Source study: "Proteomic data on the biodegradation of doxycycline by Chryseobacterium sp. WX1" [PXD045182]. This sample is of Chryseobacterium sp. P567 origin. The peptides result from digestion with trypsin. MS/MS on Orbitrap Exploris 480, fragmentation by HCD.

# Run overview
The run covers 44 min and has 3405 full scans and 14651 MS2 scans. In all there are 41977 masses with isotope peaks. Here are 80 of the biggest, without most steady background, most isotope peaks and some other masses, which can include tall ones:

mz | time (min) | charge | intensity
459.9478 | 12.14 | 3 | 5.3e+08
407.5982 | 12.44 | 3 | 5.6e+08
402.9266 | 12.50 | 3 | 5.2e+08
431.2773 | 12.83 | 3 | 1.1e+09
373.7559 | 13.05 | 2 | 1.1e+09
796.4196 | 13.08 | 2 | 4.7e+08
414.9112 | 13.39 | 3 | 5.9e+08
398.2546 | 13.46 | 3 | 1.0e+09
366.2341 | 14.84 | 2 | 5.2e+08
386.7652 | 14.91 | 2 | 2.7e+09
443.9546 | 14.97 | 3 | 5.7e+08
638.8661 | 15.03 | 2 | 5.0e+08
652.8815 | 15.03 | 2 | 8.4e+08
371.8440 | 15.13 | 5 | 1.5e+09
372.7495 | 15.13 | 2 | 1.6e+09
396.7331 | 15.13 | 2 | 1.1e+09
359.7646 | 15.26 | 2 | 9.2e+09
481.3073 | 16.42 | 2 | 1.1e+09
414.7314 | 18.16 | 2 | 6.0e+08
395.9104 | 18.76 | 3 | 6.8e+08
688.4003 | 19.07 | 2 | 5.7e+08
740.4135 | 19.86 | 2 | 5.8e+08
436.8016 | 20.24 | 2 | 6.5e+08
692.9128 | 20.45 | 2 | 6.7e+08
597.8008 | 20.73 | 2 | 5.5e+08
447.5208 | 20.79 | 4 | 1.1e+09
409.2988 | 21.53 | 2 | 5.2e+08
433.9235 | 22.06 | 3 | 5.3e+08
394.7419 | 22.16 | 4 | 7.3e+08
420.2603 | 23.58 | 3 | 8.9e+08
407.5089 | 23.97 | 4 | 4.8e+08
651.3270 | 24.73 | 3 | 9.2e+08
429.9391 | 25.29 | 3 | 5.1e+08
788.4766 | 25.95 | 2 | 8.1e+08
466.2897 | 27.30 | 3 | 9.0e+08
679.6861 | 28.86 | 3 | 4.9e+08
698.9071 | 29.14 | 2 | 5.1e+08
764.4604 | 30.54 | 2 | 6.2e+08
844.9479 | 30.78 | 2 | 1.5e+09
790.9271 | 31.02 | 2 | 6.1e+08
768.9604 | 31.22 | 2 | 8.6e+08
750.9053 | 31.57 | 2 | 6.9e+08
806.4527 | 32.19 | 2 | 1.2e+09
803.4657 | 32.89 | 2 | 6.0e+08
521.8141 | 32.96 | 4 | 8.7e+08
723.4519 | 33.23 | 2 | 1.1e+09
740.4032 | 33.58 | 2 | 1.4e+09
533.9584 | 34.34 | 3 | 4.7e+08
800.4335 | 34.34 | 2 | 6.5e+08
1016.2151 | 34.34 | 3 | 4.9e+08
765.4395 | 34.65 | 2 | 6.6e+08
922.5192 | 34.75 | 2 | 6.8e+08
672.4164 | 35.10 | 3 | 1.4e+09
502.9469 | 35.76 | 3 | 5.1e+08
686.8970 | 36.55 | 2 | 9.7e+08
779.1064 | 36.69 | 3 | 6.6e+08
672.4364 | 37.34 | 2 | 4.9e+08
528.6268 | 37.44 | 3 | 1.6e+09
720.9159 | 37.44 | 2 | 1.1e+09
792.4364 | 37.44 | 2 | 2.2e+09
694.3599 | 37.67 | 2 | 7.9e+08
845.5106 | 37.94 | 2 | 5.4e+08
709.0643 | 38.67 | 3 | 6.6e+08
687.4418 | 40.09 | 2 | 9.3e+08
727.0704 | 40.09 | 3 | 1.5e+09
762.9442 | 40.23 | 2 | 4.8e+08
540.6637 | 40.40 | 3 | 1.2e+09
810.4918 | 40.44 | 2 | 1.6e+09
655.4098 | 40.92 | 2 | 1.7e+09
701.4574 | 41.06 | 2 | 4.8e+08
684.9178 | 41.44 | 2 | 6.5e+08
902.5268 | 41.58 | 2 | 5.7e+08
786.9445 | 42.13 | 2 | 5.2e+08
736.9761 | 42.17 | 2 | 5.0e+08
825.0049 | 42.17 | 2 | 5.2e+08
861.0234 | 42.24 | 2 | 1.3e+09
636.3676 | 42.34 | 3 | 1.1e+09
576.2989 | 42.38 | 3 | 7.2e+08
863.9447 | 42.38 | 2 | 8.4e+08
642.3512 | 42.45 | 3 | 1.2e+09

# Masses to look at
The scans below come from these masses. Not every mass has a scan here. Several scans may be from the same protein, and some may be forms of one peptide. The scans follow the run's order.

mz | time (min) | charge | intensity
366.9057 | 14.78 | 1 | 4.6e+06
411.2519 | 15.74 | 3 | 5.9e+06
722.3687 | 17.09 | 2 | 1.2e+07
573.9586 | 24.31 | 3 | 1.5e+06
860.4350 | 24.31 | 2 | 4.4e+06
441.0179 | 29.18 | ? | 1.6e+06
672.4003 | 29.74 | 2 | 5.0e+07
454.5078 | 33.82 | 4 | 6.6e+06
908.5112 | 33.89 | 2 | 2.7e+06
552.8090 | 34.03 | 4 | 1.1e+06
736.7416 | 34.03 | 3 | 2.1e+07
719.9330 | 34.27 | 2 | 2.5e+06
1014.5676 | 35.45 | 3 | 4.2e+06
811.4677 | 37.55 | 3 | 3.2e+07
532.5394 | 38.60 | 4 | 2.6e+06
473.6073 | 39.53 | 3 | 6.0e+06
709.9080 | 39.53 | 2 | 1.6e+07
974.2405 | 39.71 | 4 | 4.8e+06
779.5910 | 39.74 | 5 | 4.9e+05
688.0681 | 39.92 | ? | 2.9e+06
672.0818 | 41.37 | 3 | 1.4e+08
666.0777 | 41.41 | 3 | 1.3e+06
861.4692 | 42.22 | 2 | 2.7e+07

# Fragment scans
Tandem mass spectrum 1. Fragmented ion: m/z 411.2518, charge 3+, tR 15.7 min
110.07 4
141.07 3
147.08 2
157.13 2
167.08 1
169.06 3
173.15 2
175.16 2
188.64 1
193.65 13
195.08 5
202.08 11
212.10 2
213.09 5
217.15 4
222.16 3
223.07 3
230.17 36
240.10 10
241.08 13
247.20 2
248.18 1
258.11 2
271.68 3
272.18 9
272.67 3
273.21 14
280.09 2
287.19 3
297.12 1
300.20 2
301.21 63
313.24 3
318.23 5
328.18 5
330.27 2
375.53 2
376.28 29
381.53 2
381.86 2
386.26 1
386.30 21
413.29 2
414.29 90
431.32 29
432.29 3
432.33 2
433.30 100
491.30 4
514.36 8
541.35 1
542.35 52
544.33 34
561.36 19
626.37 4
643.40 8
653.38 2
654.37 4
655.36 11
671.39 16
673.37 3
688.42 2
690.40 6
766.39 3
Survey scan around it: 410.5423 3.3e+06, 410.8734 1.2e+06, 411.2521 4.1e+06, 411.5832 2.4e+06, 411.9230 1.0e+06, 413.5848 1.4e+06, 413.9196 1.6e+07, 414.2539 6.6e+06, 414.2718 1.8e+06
Interpreted peaks: 433.30 -> y2; 414.29 -> b2; 301.21 -> b1; 542.35 -> b3; 230.17 -> whole tag; 544.33 -> y3-NH3; 376.28 -> y1; 386.30 -> a2; 561.36 -> y3; 671.39 -> b4; 273.21 -> a1; 240.10 -> int. QE-H2O; 514.36 -> a3; 643.40 -> a4; 690.40 -> y4; 654.37 -> b4-NH3; 217.15 -> y2^2; 272.67 -> y3-NH3^2; 673.37 -> y4-NH3; 653.38 -> b4-H2O; 258.11 -> int. QE; 188.64 -> y1^2
Sequence: [TMT6plex]-AIQEQGK[TMT6plex]
Probability: 99%
Protein: succinate dehydrogenase (EU348_04610, A0A411DJG2, Chryseobacterium indologenes)

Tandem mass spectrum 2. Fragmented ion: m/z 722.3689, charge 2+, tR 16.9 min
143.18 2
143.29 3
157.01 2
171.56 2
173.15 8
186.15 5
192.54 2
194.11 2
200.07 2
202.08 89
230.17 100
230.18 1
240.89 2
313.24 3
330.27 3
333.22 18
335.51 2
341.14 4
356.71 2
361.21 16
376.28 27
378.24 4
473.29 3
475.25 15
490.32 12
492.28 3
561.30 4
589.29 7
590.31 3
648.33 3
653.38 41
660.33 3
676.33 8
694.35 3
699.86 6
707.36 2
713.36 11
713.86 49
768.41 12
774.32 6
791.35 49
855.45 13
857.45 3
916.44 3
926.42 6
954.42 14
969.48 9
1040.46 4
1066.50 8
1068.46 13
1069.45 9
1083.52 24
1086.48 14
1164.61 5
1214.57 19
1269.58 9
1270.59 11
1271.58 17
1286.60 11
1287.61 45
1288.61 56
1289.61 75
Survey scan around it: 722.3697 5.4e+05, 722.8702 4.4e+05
Interpreted peaks: 230.17 -> whole tag; 791.35 -> b5; 713.86 -> p-NH3^2; 653.38 -> y3; 376.28 -> y1; 1083.52 -> y7; 333.22 -> a1; 361.21 -> b1; 475.25 -> b2; 954.42 -> b6; 1068.46 -> b7; 855.45 -> y5; 490.32 -> y2; 768.41 -> y4; 713.36 -> p-H2O^2; 969.48 -> y6; 1066.50 -> y7-NH3; 676.33 -> b4; 589.29 -> b3; 774.32 -> b5-NH3; 926.42 -> a6; 561.30 -> a3; 473.29 -> y2-NH3; 648.33 -> a4
Sequence: [TMT6plex]-MNNSDYNK[TMT6plex]
Probability: 99%
Protein: Uncharacterized protein (EG352_07930, A0AAD0YV16, Chryseobacterium indologenes)

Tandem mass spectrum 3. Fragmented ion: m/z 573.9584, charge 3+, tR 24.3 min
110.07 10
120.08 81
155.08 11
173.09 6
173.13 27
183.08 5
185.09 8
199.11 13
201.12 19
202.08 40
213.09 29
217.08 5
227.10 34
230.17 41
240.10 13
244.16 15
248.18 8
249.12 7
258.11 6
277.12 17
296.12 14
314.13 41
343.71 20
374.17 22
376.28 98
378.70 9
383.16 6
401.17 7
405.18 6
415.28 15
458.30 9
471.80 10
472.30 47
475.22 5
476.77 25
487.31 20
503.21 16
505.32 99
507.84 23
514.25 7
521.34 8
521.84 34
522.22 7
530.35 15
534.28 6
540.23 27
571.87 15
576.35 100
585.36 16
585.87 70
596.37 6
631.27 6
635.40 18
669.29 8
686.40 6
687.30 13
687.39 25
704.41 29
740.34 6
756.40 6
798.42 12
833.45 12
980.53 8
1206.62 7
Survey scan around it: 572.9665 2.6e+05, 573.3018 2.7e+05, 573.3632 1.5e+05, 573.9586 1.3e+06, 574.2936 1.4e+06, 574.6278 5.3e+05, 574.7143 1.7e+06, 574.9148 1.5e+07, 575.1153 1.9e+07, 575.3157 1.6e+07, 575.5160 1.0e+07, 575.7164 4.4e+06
Interpreted peaks: 576.35 -> y3; 505.32 -> y2; 376.28 -> y1; 120.08 -> F immonium; 230.17 -> whole tag; 314.13 -> int. PDT; 227.10 -> int. PE; 213.09 -> int. PD; 704.41 -> y4; 173.13 -> a2; 540.23 -> int. PDTPE; 687.39 -> y4-NH3; 374.17 -> int. PEF; 343.71 -> y4-H2O^2; 487.31 -> y2-H2O; 201.12 -> b2; 277.12 -> int. EF; 503.21 -> int. PEFE; 244.16 -> y2-H2O^2; 296.12 -> int. PDT-H2O; 199.11 -> int. TP; 240.10 -> int. EQ-H2O; 687.30 -> int. PDTPEF; 833.45 -> y5; 980.53 -> y6; 185.09 -> int. SP; 514.25 -> b5; 401.17 -> int. SPDT; 249.12 -> int. EF-CO; 1206.62 -> y8; 405.18 -> int. FEQ; 686.40 -> y4-H2O; 258.11 -> int. EQ; 740.34 -> b7; 631.27 -> int. PEFEQ; 217.08 -> int. DT; 475.22 -> int. TPEF
Sequence: ISPDTPEFEQAEK[TMT6plex]
Probability: 99%
Protein: succinate dehydrogenase (EU348_04610, A0A411DJG2, Chryseobacterium indologenes)

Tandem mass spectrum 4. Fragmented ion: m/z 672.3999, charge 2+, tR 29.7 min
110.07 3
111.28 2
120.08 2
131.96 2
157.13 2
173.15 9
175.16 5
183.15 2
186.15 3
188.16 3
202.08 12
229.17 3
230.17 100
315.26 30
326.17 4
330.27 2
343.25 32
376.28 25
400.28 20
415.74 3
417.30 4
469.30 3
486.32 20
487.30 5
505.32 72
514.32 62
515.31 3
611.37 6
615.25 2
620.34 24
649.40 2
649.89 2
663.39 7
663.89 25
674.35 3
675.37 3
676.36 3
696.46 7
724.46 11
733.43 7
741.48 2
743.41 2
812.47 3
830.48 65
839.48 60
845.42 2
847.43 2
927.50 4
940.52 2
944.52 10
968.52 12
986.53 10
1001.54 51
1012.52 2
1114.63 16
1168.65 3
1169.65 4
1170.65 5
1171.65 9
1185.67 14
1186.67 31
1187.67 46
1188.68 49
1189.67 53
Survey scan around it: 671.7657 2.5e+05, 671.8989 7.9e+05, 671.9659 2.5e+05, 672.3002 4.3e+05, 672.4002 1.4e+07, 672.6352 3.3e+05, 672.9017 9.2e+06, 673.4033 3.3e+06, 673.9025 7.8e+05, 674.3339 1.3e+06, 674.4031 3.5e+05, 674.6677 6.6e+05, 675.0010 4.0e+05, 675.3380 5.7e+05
Interpreted peaks: 230.17 -> whole tag; 505.32 -> y2; 830.48 -> y5; 514.32 -> b3; 839.48 -> b6; 1001.54 -> y7; 343.25 -> b1; 315.26 -> a1; 663.89 -> p-NH3^2; 376.28 -> y1; 620.34 -> y3; 486.32 -> a3; 400.28 -> b2; 968.52 -> b7; 724.46 -> b5; 944.52 -> y6; 663.39 -> p-H2O^2; 733.43 -> y4; 696.46 -> a5; 611.37 -> b4; 487.30 -> y2-H2O; 927.50 -> y6-NH3; 326.17 -> int. PLD; 812.47 -> y5-H2O; 415.74 -> y5^2; 940.52 -> a7
Sequence: [TMT6plex]-IGNPLDEK[TMT6plex]
Probability: 99%
Protein: aldehyde dehydrogenase (NAD(+)) (EU348_22115, A0A411DTN4, Chryseobacterium indologenes)

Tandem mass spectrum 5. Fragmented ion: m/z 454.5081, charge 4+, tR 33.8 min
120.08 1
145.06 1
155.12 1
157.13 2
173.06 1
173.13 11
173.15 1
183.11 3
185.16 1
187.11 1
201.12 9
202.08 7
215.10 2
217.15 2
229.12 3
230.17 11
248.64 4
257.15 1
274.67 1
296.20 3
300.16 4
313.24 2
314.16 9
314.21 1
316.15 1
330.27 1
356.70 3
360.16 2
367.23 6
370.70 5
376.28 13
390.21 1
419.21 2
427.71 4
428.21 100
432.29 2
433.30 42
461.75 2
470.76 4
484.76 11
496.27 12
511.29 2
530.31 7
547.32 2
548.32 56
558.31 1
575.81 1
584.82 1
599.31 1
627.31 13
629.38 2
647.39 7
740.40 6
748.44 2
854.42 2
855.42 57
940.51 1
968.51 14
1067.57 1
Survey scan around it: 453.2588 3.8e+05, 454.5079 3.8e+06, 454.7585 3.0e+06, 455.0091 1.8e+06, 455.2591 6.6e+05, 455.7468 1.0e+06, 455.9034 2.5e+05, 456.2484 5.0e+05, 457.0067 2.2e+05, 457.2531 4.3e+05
Interpreted peaks: 428.21 -> b5^2; 855.42 -> b5; 548.32 -> y3; 433.30 -> y2; 968.51 -> b6; 627.31 -> b3; 376.28 -> y1; 496.27 -> b2; 230.17 -> whole tag; 173.13 -> int. VT-CO; 484.76 -> b6^2; 314.16 -> b3^2; 201.12 -> int. VT; 530.31 -> y3-H2O; 647.39 -> y4; 367.23 -> b1; 740.40 -> b4; 370.70 -> b4^2; 248.64 -> b2^2; 183.11 -> int. VT-H2O; 229.12 -> int. LD; 296.20 -> int. LVT-H2O; 215.10 -> int. VD; 419.21 -> b5-H2O^2; 748.44 -> y5; 217.15 -> y2^2; 629.38 -> y4-H2O; 360.16 -> int. MLD; 187.11 -> int. VD-CO; 274.67 -> y3^2; 145.06 -> int. DG-CO; 940.51 -> a6; 316.15 -> int. TVD; 584.82 -> b8^2; 1067.57 -> b7; 314.21 -> int. LVT; 173.06 -> int. DG; 575.81 -> b8-H2O^2; 599.31 -> a3
Sequence: [TMT6plex]-HEMLDLVTVDGK[TMT6plex]
Probability: 99%
Protein: succinate dehydrogenase (EU348_04610, A0A411DJG2, Chryseobacterium indologenes)

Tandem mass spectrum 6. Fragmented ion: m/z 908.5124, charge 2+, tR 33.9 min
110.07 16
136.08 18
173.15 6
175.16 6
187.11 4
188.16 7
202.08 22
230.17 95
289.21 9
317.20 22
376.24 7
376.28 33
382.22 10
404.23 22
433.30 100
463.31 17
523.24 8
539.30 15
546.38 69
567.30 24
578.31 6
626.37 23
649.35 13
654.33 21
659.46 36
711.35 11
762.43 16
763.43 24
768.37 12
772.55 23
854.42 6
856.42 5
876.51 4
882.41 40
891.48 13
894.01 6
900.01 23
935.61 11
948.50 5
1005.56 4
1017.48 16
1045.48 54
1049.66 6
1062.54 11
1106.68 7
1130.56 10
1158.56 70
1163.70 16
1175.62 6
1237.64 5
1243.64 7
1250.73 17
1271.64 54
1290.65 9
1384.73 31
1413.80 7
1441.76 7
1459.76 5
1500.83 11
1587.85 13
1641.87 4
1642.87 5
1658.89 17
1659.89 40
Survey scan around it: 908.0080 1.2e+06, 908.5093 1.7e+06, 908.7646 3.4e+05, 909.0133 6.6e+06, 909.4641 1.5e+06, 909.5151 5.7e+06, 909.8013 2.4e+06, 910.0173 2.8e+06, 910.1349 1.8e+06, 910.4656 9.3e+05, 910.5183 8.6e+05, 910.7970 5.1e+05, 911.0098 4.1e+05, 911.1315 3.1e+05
Interpreted peaks: -
Sequence: no confident match

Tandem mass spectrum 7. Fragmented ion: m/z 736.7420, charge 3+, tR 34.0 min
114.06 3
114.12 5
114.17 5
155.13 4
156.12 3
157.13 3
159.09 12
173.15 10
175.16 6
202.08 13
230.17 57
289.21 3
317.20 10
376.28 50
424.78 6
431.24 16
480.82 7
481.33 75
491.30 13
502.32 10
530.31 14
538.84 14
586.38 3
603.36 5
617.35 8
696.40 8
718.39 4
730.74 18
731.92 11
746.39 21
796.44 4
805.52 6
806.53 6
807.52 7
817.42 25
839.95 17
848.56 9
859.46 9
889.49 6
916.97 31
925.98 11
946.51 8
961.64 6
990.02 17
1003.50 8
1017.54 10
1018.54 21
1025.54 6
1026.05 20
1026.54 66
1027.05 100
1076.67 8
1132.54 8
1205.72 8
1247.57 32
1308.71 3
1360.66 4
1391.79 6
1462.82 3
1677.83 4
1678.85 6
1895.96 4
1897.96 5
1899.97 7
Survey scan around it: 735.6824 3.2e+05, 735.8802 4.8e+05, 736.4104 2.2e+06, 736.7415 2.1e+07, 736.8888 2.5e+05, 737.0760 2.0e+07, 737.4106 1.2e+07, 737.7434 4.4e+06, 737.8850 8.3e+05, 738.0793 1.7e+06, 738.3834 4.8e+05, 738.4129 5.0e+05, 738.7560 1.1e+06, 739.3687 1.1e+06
Interpreted peaks: 481.33 -> y4^2; 230.17 -> whole tag; 376.28 -> y1; 1247.57 -> b9; 916.97 -> b12^2; 817.42 -> b6; 746.39 -> b5; 730.74 -> p-H2O^3; 431.24 -> b2; 538.84 -> y5^2; 491.30 -> y2; 159.09 -> W immonium; 731.92 -> y8^2; 317.20 -> b1; 848.56 -> y3; 859.46 -> b11^2; 1003.50 -> b7; 1132.54 -> b8; 1076.67 -> y5; 696.40 -> y7^2; 1205.72 -> y6; 946.51 -> y12^2; 889.49 -> y11^2; 1391.79 -> y7; 424.78 -> y3^2; 961.64 -> y4; 603.36 -> y6^2; 718.39 -> a5; 1360.66 -> b10; 1462.82 -> y8; 289.21 -> a1; 586.38 -> int. DIK[TMT6plex]
Sequence: [TMT6plex]-SNISDAWEDIK[TMT6plex]DK[TMT6plex]
Probability: 99%
Protein: Uncharacterized protein (EG352_07930, A0AAD0YV16, Chryseobacterium indologenes)

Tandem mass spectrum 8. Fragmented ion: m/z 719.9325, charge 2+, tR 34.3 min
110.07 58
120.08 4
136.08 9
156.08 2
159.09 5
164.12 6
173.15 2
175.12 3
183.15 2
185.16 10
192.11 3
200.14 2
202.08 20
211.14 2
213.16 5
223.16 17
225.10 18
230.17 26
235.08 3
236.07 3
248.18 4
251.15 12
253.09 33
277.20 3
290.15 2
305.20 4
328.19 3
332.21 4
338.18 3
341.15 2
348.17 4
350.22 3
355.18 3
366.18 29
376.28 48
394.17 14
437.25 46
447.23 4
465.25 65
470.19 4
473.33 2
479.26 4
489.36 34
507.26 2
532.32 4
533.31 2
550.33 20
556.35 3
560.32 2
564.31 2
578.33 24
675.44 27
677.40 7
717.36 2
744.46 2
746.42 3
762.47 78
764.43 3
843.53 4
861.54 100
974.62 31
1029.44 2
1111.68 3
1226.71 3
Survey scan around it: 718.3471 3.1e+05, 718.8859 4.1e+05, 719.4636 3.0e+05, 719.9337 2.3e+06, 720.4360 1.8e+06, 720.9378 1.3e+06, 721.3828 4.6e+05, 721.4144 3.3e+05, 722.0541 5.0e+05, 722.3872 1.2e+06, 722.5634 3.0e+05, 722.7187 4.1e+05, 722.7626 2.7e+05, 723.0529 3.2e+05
Interpreted peaks: 861.54 -> y5; 762.47 -> y4; 465.25 -> b4; 110.07 -> H immonium; 376.28 -> y1; 437.25 -> a4; 489.36 -> y2; 253.09 -> int. DH; 974.62 -> y6; 366.18 -> int. IDH; 675.44 -> y3; 230.17 -> whole tag; 578.33 -> b5; 550.33 -> a5; 225.10 -> int. DH-CO; 223.16 -> int. HI-CO; 251.15 -> int. HI; 185.16 -> a2; 677.40 -> b6; 159.09 -> W immonium; 213.16 -> b2; 479.26 -> int. IDHI; 843.53 -> y5-H2O; 447.23 -> b4-H2O; 350.22 -> int. HIV; 746.42 -> b7-H2O; 328.19 -> b3; 1111.68 -> y7; 764.43 -> b7; 556.35 -> y7^2; 1226.71 -> y8; 744.46 -> y4-H2O; 560.32 -> b5-H2O
Sequence: VIDHIVSWLK[TMT6plex]
Probability: 99%
Protein: NH(3)-dependent NAD(+) synthetase (nadE, A0A411DJC9, Chryseobacterium indologenes)

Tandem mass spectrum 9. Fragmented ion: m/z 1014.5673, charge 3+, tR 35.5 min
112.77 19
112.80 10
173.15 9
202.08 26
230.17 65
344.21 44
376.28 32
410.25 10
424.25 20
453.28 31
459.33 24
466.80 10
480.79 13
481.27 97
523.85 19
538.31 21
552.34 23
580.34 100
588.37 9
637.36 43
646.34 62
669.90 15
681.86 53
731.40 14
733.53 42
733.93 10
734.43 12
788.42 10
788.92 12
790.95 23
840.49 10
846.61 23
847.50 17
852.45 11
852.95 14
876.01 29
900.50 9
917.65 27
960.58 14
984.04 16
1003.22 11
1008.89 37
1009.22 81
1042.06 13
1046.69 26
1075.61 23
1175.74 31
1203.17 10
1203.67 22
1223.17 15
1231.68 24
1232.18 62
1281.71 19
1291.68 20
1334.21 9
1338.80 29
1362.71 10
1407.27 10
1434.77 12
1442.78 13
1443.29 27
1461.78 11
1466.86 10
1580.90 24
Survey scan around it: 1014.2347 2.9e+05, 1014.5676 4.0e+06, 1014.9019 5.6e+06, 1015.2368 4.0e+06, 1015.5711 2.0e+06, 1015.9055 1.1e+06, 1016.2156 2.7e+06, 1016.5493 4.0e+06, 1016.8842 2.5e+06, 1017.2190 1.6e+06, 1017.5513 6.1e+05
Interpreted peaks: 580.34 -> b3; 481.27 -> b2; 1009.22 -> p-NH3^3 13C; 230.17 -> whole tag; 1232.18 -> y18^2 13C; 646.34 -> b10^2; 681.86 -> b11^2; 344.21 -> b1; 637.36 -> b4; 733.53 -> y2; 1008.89 -> p-NH3^3; 376.28 -> y1; 453.28 -> a2; 1175.74 -> y6; 1338.80 -> y7; 876.01 -> y11^2; 917.65 -> y4; 1046.69 -> y5; 1580.90 -> y9; 459.33 -> y4^2; 1231.68 -> y18^2; 1075.61 -> b8; 552.34 -> a3; 790.95 -> y9^2; 846.61 -> y3; 1203.67 -> y17^2 13C; 538.31 -> b8^2; 424.25 -> b6^2; 1291.68 -> b10; 523.85 -> y5^2; 847.50 -> b6; 984.04 -> y13^2; 669.90 -> y7^2; 1223.17 -> y18-NH3^2; 960.58 -> b7; 731.40 -> b12^2; 852.95 -> b14^2 13C; 480.79 -> b7^2; 788.92 -> b13^2 13C; 734.43 -> y8^2 13C; 852.45 -> b14^2; 1461.78 -> b12; 788.42 -> b13^2; 840.49 -> y10^2; 1203.17 -> y17^2; 1466.86 -> y8; 1362.71 -> b11; 733.93 -> y8^2; 588.37 -> y6^2
Sequence: [TMT6plex]-NHVGPLIDTDAVNQYEEAIK[TMT6plex]K[TMT6plex]
Probability: 99%
Protein: aldehyde dehydrogenase (NAD(+)) (EU348_22115, A0A411DTN4, Chryseobacterium indologenes)

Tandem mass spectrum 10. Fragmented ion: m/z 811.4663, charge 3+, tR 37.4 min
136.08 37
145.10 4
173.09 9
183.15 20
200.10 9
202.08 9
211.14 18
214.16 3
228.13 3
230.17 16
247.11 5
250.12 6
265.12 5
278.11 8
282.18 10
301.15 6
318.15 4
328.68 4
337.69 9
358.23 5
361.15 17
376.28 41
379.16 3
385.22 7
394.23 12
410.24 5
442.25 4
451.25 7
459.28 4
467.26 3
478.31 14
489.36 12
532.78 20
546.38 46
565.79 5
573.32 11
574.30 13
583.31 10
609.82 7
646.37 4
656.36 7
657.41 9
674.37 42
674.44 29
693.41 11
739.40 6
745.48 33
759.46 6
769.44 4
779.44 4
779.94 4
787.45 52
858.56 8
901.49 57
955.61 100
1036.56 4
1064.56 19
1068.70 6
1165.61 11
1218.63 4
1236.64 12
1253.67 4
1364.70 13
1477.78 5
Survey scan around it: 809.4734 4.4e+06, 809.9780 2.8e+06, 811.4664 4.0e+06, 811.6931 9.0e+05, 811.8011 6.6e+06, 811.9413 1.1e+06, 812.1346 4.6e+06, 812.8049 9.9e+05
Interpreted peaks: 955.61 -> y7; 901.49 -> b6; 787.45 -> b5; 546.38 -> y3; 674.37 -> b4; 376.28 -> y1; 136.08 -> Y immonium; 745.48 -> y5; 674.44 -> y4; 183.15 -> int. LP-CO; 1064.56 -> b7; 211.14 -> int. LP; 361.15 -> int. NYT-H2O; 230.17 -> whole tag; 478.31 -> y7^2; 1364.70 -> b10; 489.36 -> y2; 1236.64 -> b9; 573.32 -> b3; 1165.61 -> b8; 282.18 -> int. PLA; 200.10 -> int. AQ; 173.09 -> int. TA; 657.41 -> y4-NH3; 858.56 -> y6; 278.11 -> int. NY; 656.36 -> b4-H2O; 1068.70 -> y8; 250.12 -> int. NY-CO; 759.46 -> a5; 301.15 -> int. TAQ; 410.24 -> int. AQLP; 358.23 -> b1; 247.11 -> int. YT-H2O; 265.12 -> int. YT; 1477.78 -> b11; 145.10 -> int. TA-CO; 1036.56 -> a7; 769.44 -> b5-H2O; 459.28 -> b2; 442.25 -> b2-NH3; 1218.63 -> b9-H2O; 646.37 -> a4; 379.16 -> int. NYT; 467.26 -> int. PLAQG; 228.13 -> int. IN
Sequence: [TMT6plex]-QTNTINYTAQLPLAQGIK[TMT6plex]
Probability: 99%
Protein: aldehyde dehydrogenase (NAD(+)) (EU348_22115, A0A411DTN4, Chryseobacterium indologenes)

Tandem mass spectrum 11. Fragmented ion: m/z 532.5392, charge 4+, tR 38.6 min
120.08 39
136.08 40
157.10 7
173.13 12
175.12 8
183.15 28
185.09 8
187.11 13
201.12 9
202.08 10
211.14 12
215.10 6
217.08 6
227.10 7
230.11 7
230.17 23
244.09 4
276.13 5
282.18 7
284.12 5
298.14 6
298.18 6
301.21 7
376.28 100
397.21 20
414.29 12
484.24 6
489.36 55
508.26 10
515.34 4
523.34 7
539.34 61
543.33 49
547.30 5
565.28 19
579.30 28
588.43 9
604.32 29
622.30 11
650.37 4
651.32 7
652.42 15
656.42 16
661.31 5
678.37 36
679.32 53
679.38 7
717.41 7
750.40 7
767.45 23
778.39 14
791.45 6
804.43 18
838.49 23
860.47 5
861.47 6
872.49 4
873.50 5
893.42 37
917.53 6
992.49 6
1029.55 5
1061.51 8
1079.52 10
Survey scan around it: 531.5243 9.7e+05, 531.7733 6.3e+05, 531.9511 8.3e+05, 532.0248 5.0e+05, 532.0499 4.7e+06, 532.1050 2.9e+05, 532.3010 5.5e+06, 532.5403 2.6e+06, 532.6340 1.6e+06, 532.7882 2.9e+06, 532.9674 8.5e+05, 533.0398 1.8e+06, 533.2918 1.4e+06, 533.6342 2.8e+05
Interpreted peaks: 376.28 -> y1; 539.34 -> y2; 136.08 -> Y immonium; 893.42 -> b7; 183.15 -> int. PI-CO; 230.17 -> whole tag; 838.49 -> y5; 767.45 -> y4; 397.21 -> int. PIAD; 565.28 -> b3; 652.42 -> y3; 778.39 -> b6; 187.11 -> int. VS; 211.14 -> int. PI; 622.30 -> b4; 1079.52 -> b9; 185.09 -> int. SP; 1061.51 -> b9-H2O; 157.10 -> int. GV; 282.18 -> int. PIA; 750.40 -> a6; 992.49 -> b8; 215.10 -> int. VD; 298.18 -> int. SPI; 661.31 -> b5-H2O
Sequence: [TMT6plex]-YGDGGVDVSPIADLYK[TMT6plex]
Probability: 99%
Protein: NH(3)-dependent NAD(+) synthetase (nadE, A0A411DJC9, Chryseobacterium indologenes)

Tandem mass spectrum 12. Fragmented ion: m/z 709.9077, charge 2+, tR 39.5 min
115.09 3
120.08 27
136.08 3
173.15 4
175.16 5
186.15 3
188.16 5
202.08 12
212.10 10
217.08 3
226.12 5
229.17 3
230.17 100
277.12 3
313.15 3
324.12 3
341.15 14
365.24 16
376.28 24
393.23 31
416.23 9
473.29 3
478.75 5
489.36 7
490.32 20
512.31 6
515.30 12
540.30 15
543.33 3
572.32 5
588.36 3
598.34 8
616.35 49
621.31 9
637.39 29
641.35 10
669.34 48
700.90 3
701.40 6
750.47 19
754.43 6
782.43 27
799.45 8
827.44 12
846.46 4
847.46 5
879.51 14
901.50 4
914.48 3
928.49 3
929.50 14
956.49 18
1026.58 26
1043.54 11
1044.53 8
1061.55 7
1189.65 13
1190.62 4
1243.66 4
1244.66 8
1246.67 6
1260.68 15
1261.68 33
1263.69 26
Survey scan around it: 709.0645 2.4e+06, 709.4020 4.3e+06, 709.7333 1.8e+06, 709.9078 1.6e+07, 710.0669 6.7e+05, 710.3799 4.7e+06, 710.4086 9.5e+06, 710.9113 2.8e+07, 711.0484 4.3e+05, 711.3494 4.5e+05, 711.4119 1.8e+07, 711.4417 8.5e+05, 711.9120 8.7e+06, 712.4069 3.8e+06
Interpreted peaks: 230.17 -> whole tag; 669.34 -> b3; 393.23 -> b1; 637.39 -> y3; 120.08 -> F immonium; 782.43 -> b4; 1026.58 -> y6; 376.28 -> y1; 490.32 -> y2; 750.47 -> y4; 365.24 -> a1; 540.30 -> b2; 879.51 -> y5; 929.50 -> b5; 1043.54 -> b6; 641.35 -> a3; 701.40 -> p-NH3^2; 512.31 -> a2; 754.43 -> a4; 901.50 -> a5; 700.90 -> p-H2O^2; 277.12 -> int. FE; 136.08 -> Y immonium; 473.29 -> y2-NH3
Sequence: [TMT6plex]-YFEIFNK[TMT6plex]
Probability: 99%
Protein: Uncharacterized protein (EU348_03320, A0A411DIQ0, Chryseobacterium indologenes)

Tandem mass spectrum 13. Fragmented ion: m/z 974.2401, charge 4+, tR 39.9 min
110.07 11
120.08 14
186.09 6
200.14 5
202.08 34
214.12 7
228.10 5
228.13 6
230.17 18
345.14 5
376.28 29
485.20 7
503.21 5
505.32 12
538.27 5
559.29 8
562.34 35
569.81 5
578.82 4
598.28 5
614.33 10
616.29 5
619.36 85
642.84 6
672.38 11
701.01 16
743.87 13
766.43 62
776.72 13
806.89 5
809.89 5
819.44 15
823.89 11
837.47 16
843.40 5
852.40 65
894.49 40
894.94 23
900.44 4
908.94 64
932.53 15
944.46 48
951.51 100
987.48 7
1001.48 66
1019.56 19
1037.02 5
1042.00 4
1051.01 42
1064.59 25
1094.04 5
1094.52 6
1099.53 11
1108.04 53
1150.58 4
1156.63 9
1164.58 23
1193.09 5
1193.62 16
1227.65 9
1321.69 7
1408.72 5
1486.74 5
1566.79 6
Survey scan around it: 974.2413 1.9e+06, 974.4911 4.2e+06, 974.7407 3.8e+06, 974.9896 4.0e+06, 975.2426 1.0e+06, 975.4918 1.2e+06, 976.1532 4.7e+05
Interpreted peaks: 951.51 -> y8; 619.36 -> y4; 1001.48 -> b17^2; 852.40 -> b14^2; 908.94 -> b15^2; 766.43 -> y5; 1108.04 -> b19^2; 944.46 -> b16^2; 1051.01 -> b18^2; 894.49 -> y7; 562.34 -> y3; 376.28 -> y1; 1064.59 -> y9; 1164.58 -> b20^2; 1019.56 -> b7; 230.17 -> whole tag; 837.47 -> y6; 819.44 -> b5; 932.53 -> b6; 120.08 -> F immonium; 743.87 -> b12^2; 505.32 -> y2; 110.07 -> H immonium; 823.89 -> b13^2; 672.38 -> b4; 1099.53 -> b19-NH3^2; 614.33 -> b9^2; 1227.65 -> b9; 1156.63 -> b8; 559.29 -> b3; 1321.69 -> y12; 214.12 -> int. NV; 186.09 -> int. AN; 228.13 -> int. NI; 1566.79 -> y15; 642.84 -> b10^2; 345.14 -> int. SGAE; 1193.09 -> b21^2; 1408.72 -> y13; 569.81 -> b8-H2O^2; 200.14 -> int. NI-CO; 843.40 -> b14-H2O^2; 1486.74 -> b12; 578.82 -> b8^2; 1042.00 -> b18-H2O^2
Sequence: [TMT6plex]-EAELFLSHAGSDC[Carbamidomethyl]GIANVNIGTSGAEIGGAFGGEK[TMT6plex]
Probability: 99%
Protein: aldehyde dehydrogenase (NAD(+)) (EU348_22115, A0A411DTN4, Chryseobacterium indologenes)

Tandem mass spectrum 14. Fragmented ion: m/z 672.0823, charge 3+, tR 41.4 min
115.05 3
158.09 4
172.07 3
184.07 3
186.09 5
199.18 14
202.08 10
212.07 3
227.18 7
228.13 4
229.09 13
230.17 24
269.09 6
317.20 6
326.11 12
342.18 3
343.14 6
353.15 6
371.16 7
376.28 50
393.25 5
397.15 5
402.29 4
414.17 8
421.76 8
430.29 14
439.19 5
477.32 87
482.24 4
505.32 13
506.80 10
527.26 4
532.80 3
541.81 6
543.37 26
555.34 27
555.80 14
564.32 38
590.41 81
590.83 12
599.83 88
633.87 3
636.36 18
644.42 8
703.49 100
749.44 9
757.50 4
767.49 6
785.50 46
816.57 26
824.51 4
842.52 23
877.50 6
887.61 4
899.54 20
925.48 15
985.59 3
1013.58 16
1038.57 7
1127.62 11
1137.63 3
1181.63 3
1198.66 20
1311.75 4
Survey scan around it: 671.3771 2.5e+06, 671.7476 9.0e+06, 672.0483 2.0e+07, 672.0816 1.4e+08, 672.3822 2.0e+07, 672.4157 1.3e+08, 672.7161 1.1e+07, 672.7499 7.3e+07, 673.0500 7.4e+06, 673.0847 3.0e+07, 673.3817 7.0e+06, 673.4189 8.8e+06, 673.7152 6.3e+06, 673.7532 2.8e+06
Interpreted peaks: 703.49 -> y4; 477.32 -> y2; 590.41 -> y3; 376.28 -> y1; 785.50 -> b5; 543.37 -> b3; 816.57 -> y5; 230.17 -> whole tag; 842.52 -> b6; 1198.66 -> b10; 899.54 -> b7; 1013.58 -> b8; 430.29 -> b2; 199.18 -> int. IL-CO; 229.09 -> int. NN; 1127.62 -> b9; 227.18 -> int. IL; 343.14 -> int. GGNN; 317.20 -> b1; 767.49 -> b5-H2O; 186.09 -> int. NA; 228.13 -> int. LGG; 887.61 -> y6; 158.09 -> int. NA-CO; 824.51 -> b6-H2O; 402.29 -> a2; 757.50 -> a5; 1311.75 -> b11; 115.05 -> int. GG; 342.18 -> int. LGGN; 172.07 -> int. GN; 1181.63 -> b10-NH3; 985.59 -> a8
Sequence: [TMT6plex]-SILELGGNNAIIITK[TMT6plex]
Probability: 99%
Protein: aldehyde dehydrogenase (NAD(+)) (EU348_22115, A0A411DTN4, Chryseobacterium indologenes)

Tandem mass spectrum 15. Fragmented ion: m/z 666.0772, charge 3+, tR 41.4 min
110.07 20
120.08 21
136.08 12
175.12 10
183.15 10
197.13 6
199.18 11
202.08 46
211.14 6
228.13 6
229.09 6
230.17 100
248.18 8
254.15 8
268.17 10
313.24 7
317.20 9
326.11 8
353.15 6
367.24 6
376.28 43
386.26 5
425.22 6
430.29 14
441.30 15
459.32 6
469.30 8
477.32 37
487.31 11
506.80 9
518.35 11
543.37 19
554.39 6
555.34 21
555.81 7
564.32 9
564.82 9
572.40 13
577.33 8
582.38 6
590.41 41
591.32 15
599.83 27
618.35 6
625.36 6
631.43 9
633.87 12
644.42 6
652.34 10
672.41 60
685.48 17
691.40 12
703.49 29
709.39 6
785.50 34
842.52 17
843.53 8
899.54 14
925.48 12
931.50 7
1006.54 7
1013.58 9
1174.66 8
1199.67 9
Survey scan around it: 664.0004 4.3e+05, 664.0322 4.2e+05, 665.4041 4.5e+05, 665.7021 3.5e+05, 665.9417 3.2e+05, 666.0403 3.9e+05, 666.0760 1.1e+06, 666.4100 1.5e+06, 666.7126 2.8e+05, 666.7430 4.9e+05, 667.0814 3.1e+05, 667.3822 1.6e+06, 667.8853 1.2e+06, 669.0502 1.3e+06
Interpreted peaks: -
Sequence: no peptide assigned

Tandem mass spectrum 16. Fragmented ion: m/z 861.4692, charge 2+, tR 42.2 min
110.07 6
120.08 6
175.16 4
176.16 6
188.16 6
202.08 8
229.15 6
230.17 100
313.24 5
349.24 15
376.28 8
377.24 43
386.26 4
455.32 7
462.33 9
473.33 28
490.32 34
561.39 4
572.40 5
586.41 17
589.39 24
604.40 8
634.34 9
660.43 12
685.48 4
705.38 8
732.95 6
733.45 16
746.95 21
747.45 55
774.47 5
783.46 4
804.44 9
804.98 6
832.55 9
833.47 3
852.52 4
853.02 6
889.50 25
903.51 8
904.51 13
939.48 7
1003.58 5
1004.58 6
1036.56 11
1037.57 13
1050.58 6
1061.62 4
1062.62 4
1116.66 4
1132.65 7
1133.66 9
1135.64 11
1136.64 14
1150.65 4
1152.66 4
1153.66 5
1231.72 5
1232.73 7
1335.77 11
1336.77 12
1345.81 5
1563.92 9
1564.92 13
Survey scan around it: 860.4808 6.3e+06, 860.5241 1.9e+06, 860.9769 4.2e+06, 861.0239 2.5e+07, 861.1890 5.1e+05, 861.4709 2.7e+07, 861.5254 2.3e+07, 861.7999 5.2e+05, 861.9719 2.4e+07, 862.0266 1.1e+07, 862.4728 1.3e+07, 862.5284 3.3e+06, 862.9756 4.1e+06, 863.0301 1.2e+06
Interpreted peaks: 230.17 -> whole tag; 376.28 -> y1; 939.48 -> b6; 120.08 -> F immonium; 783.46 -> y4
Sequence: [TMT6plex]-YGNLFDMYLK[TMT6plex]
Probability: 60%
Protein: succinate dehydrogenase (EU348_04610, A0A411DJG2, Chryseobacterium indologenes), if the peptide is right

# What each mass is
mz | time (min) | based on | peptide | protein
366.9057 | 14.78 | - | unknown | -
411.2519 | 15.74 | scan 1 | [TMT6plex]-AIQEQGK[TMT6plex] | succinate dehydrogenase (A0A411DJG2)
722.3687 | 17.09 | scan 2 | [TMT6plex]-MNNSDYNK[TMT6plex] | Uncharacterized protein (A0AAD0YV16)
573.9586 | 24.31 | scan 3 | ISPDTPEFEQAEK[TMT6plex] | succinate dehydrogenase (A0A411DJG2)
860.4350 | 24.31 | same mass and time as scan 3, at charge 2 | ISPDTPEFEQAEK[TMT6plex] | succinate dehydrogenase (A0A411DJG2)
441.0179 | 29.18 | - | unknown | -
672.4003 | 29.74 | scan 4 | [TMT6plex]-IGNPLDEK[TMT6plex] | aldehyde dehydrogenase (NAD(+)) (A0A411DTN4)
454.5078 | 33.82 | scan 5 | [TMT6plex]-HEMLDLVTVDGK[TMT6plex] | succinate dehydrogenase (A0A411DJG2)
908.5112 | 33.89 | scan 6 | unknown | -
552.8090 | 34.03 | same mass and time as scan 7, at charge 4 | [TMT6plex]-SNISDAWEDIK[TMT6plex]DK[TMT6plex] | Uncharacterized protein (A0AAD0YV16)
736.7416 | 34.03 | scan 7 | [TMT6plex]-SNISDAWEDIK[TMT6plex]DK[TMT6plex] | Uncharacterized protein (A0AAD0YV16)
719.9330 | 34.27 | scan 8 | VIDHIVSWLK[TMT6plex] | nadE
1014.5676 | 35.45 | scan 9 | [TMT6plex]-NHVGPLIDTDAVNQYEEAIK[TMT6plex]K[TMT6plex] | aldehyde dehydrogenase (NAD(+)) (A0A411DTN4)
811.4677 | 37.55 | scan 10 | [TMT6plex]-QTNTINYTAQLPLAQGIK[TMT6plex] | aldehyde dehydrogenase (NAD(+)) (A0A411DTN4)
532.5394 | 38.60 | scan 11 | [TMT6plex]-YGDGGVDVSPIADLYK[TMT6plex] | nadE
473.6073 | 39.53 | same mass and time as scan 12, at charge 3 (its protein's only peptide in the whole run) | [TMT6plex]-YFEIFNK[TMT6plex] | Uncharacterized protein (A0A411DIQ0) (rests on one peptide)
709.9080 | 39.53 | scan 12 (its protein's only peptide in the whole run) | [TMT6plex]-YFEIFNK[TMT6plex] | Uncharacterized protein (A0A411DIQ0) (rests on one peptide)
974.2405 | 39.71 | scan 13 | [TMT6plex]-EAELFLSHAGSDC[Carbamidomethyl]GIANVNIGTSGAEIGGAFGGEK[TMT6plex] | aldehyde dehydrogenase (NAD(+)) (A0A411DTN4)
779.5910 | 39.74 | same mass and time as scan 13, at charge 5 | [TMT6plex]-EAELFLSHAGSDC[Carbamidomethyl]GIANVNIGTSGAEIGGAFGGEK[TMT6plex] | aldehyde dehydrogenase (NAD(+)) (A0A411DTN4)
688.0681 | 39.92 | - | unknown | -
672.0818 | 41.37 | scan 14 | [TMT6plex]-SILELGGNNAIIITK[TMT6plex] | aldehyde dehydrogenase (NAD(+)) (A0A411DTN4)
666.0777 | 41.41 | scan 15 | unknown | -
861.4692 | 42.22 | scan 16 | [TMT6plex]-YGNLFDMYLK[TMT6plex] (uncertain) | succinate dehydrogenase (A0A411DJG2), if the peptide is right

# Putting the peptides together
- Scans 1, 3 and 5: 3 peptides of succinate dehydrogenase (EU348_04610, A0A411DJG2, Chryseobacterium indologenes). These scans cover residues 189-200, 361-367 and 469-481 of its 638 residues. Scan 16 may belong here too.
- Scans 2 and 7: 2 peptides of Uncharacterized protein (EG352_07930, A0AAD0YV16, Chryseobacterium indologenes). These scans cover residues 1-8 and 63-75 of its 99 residues.
- Scans 4, 9, 10, 13 and 14: 5 peptides of aldehyde dehydrogenase (NAD(+)) (EU348_22115, A0A411DTN4, Chryseobacterium indologenes). These scans cover residues 266-280, 332-360, 442-476 and 496-513 of its 516 residues.
- Scans 8 and 11: 2 peptides of NH(3)-dependent NAD(+) synthetase (nadE, A0A411DJC9, Chryseobacterium indologenes). These scans cover residues 6-15 and 154-169 of its 263 residues.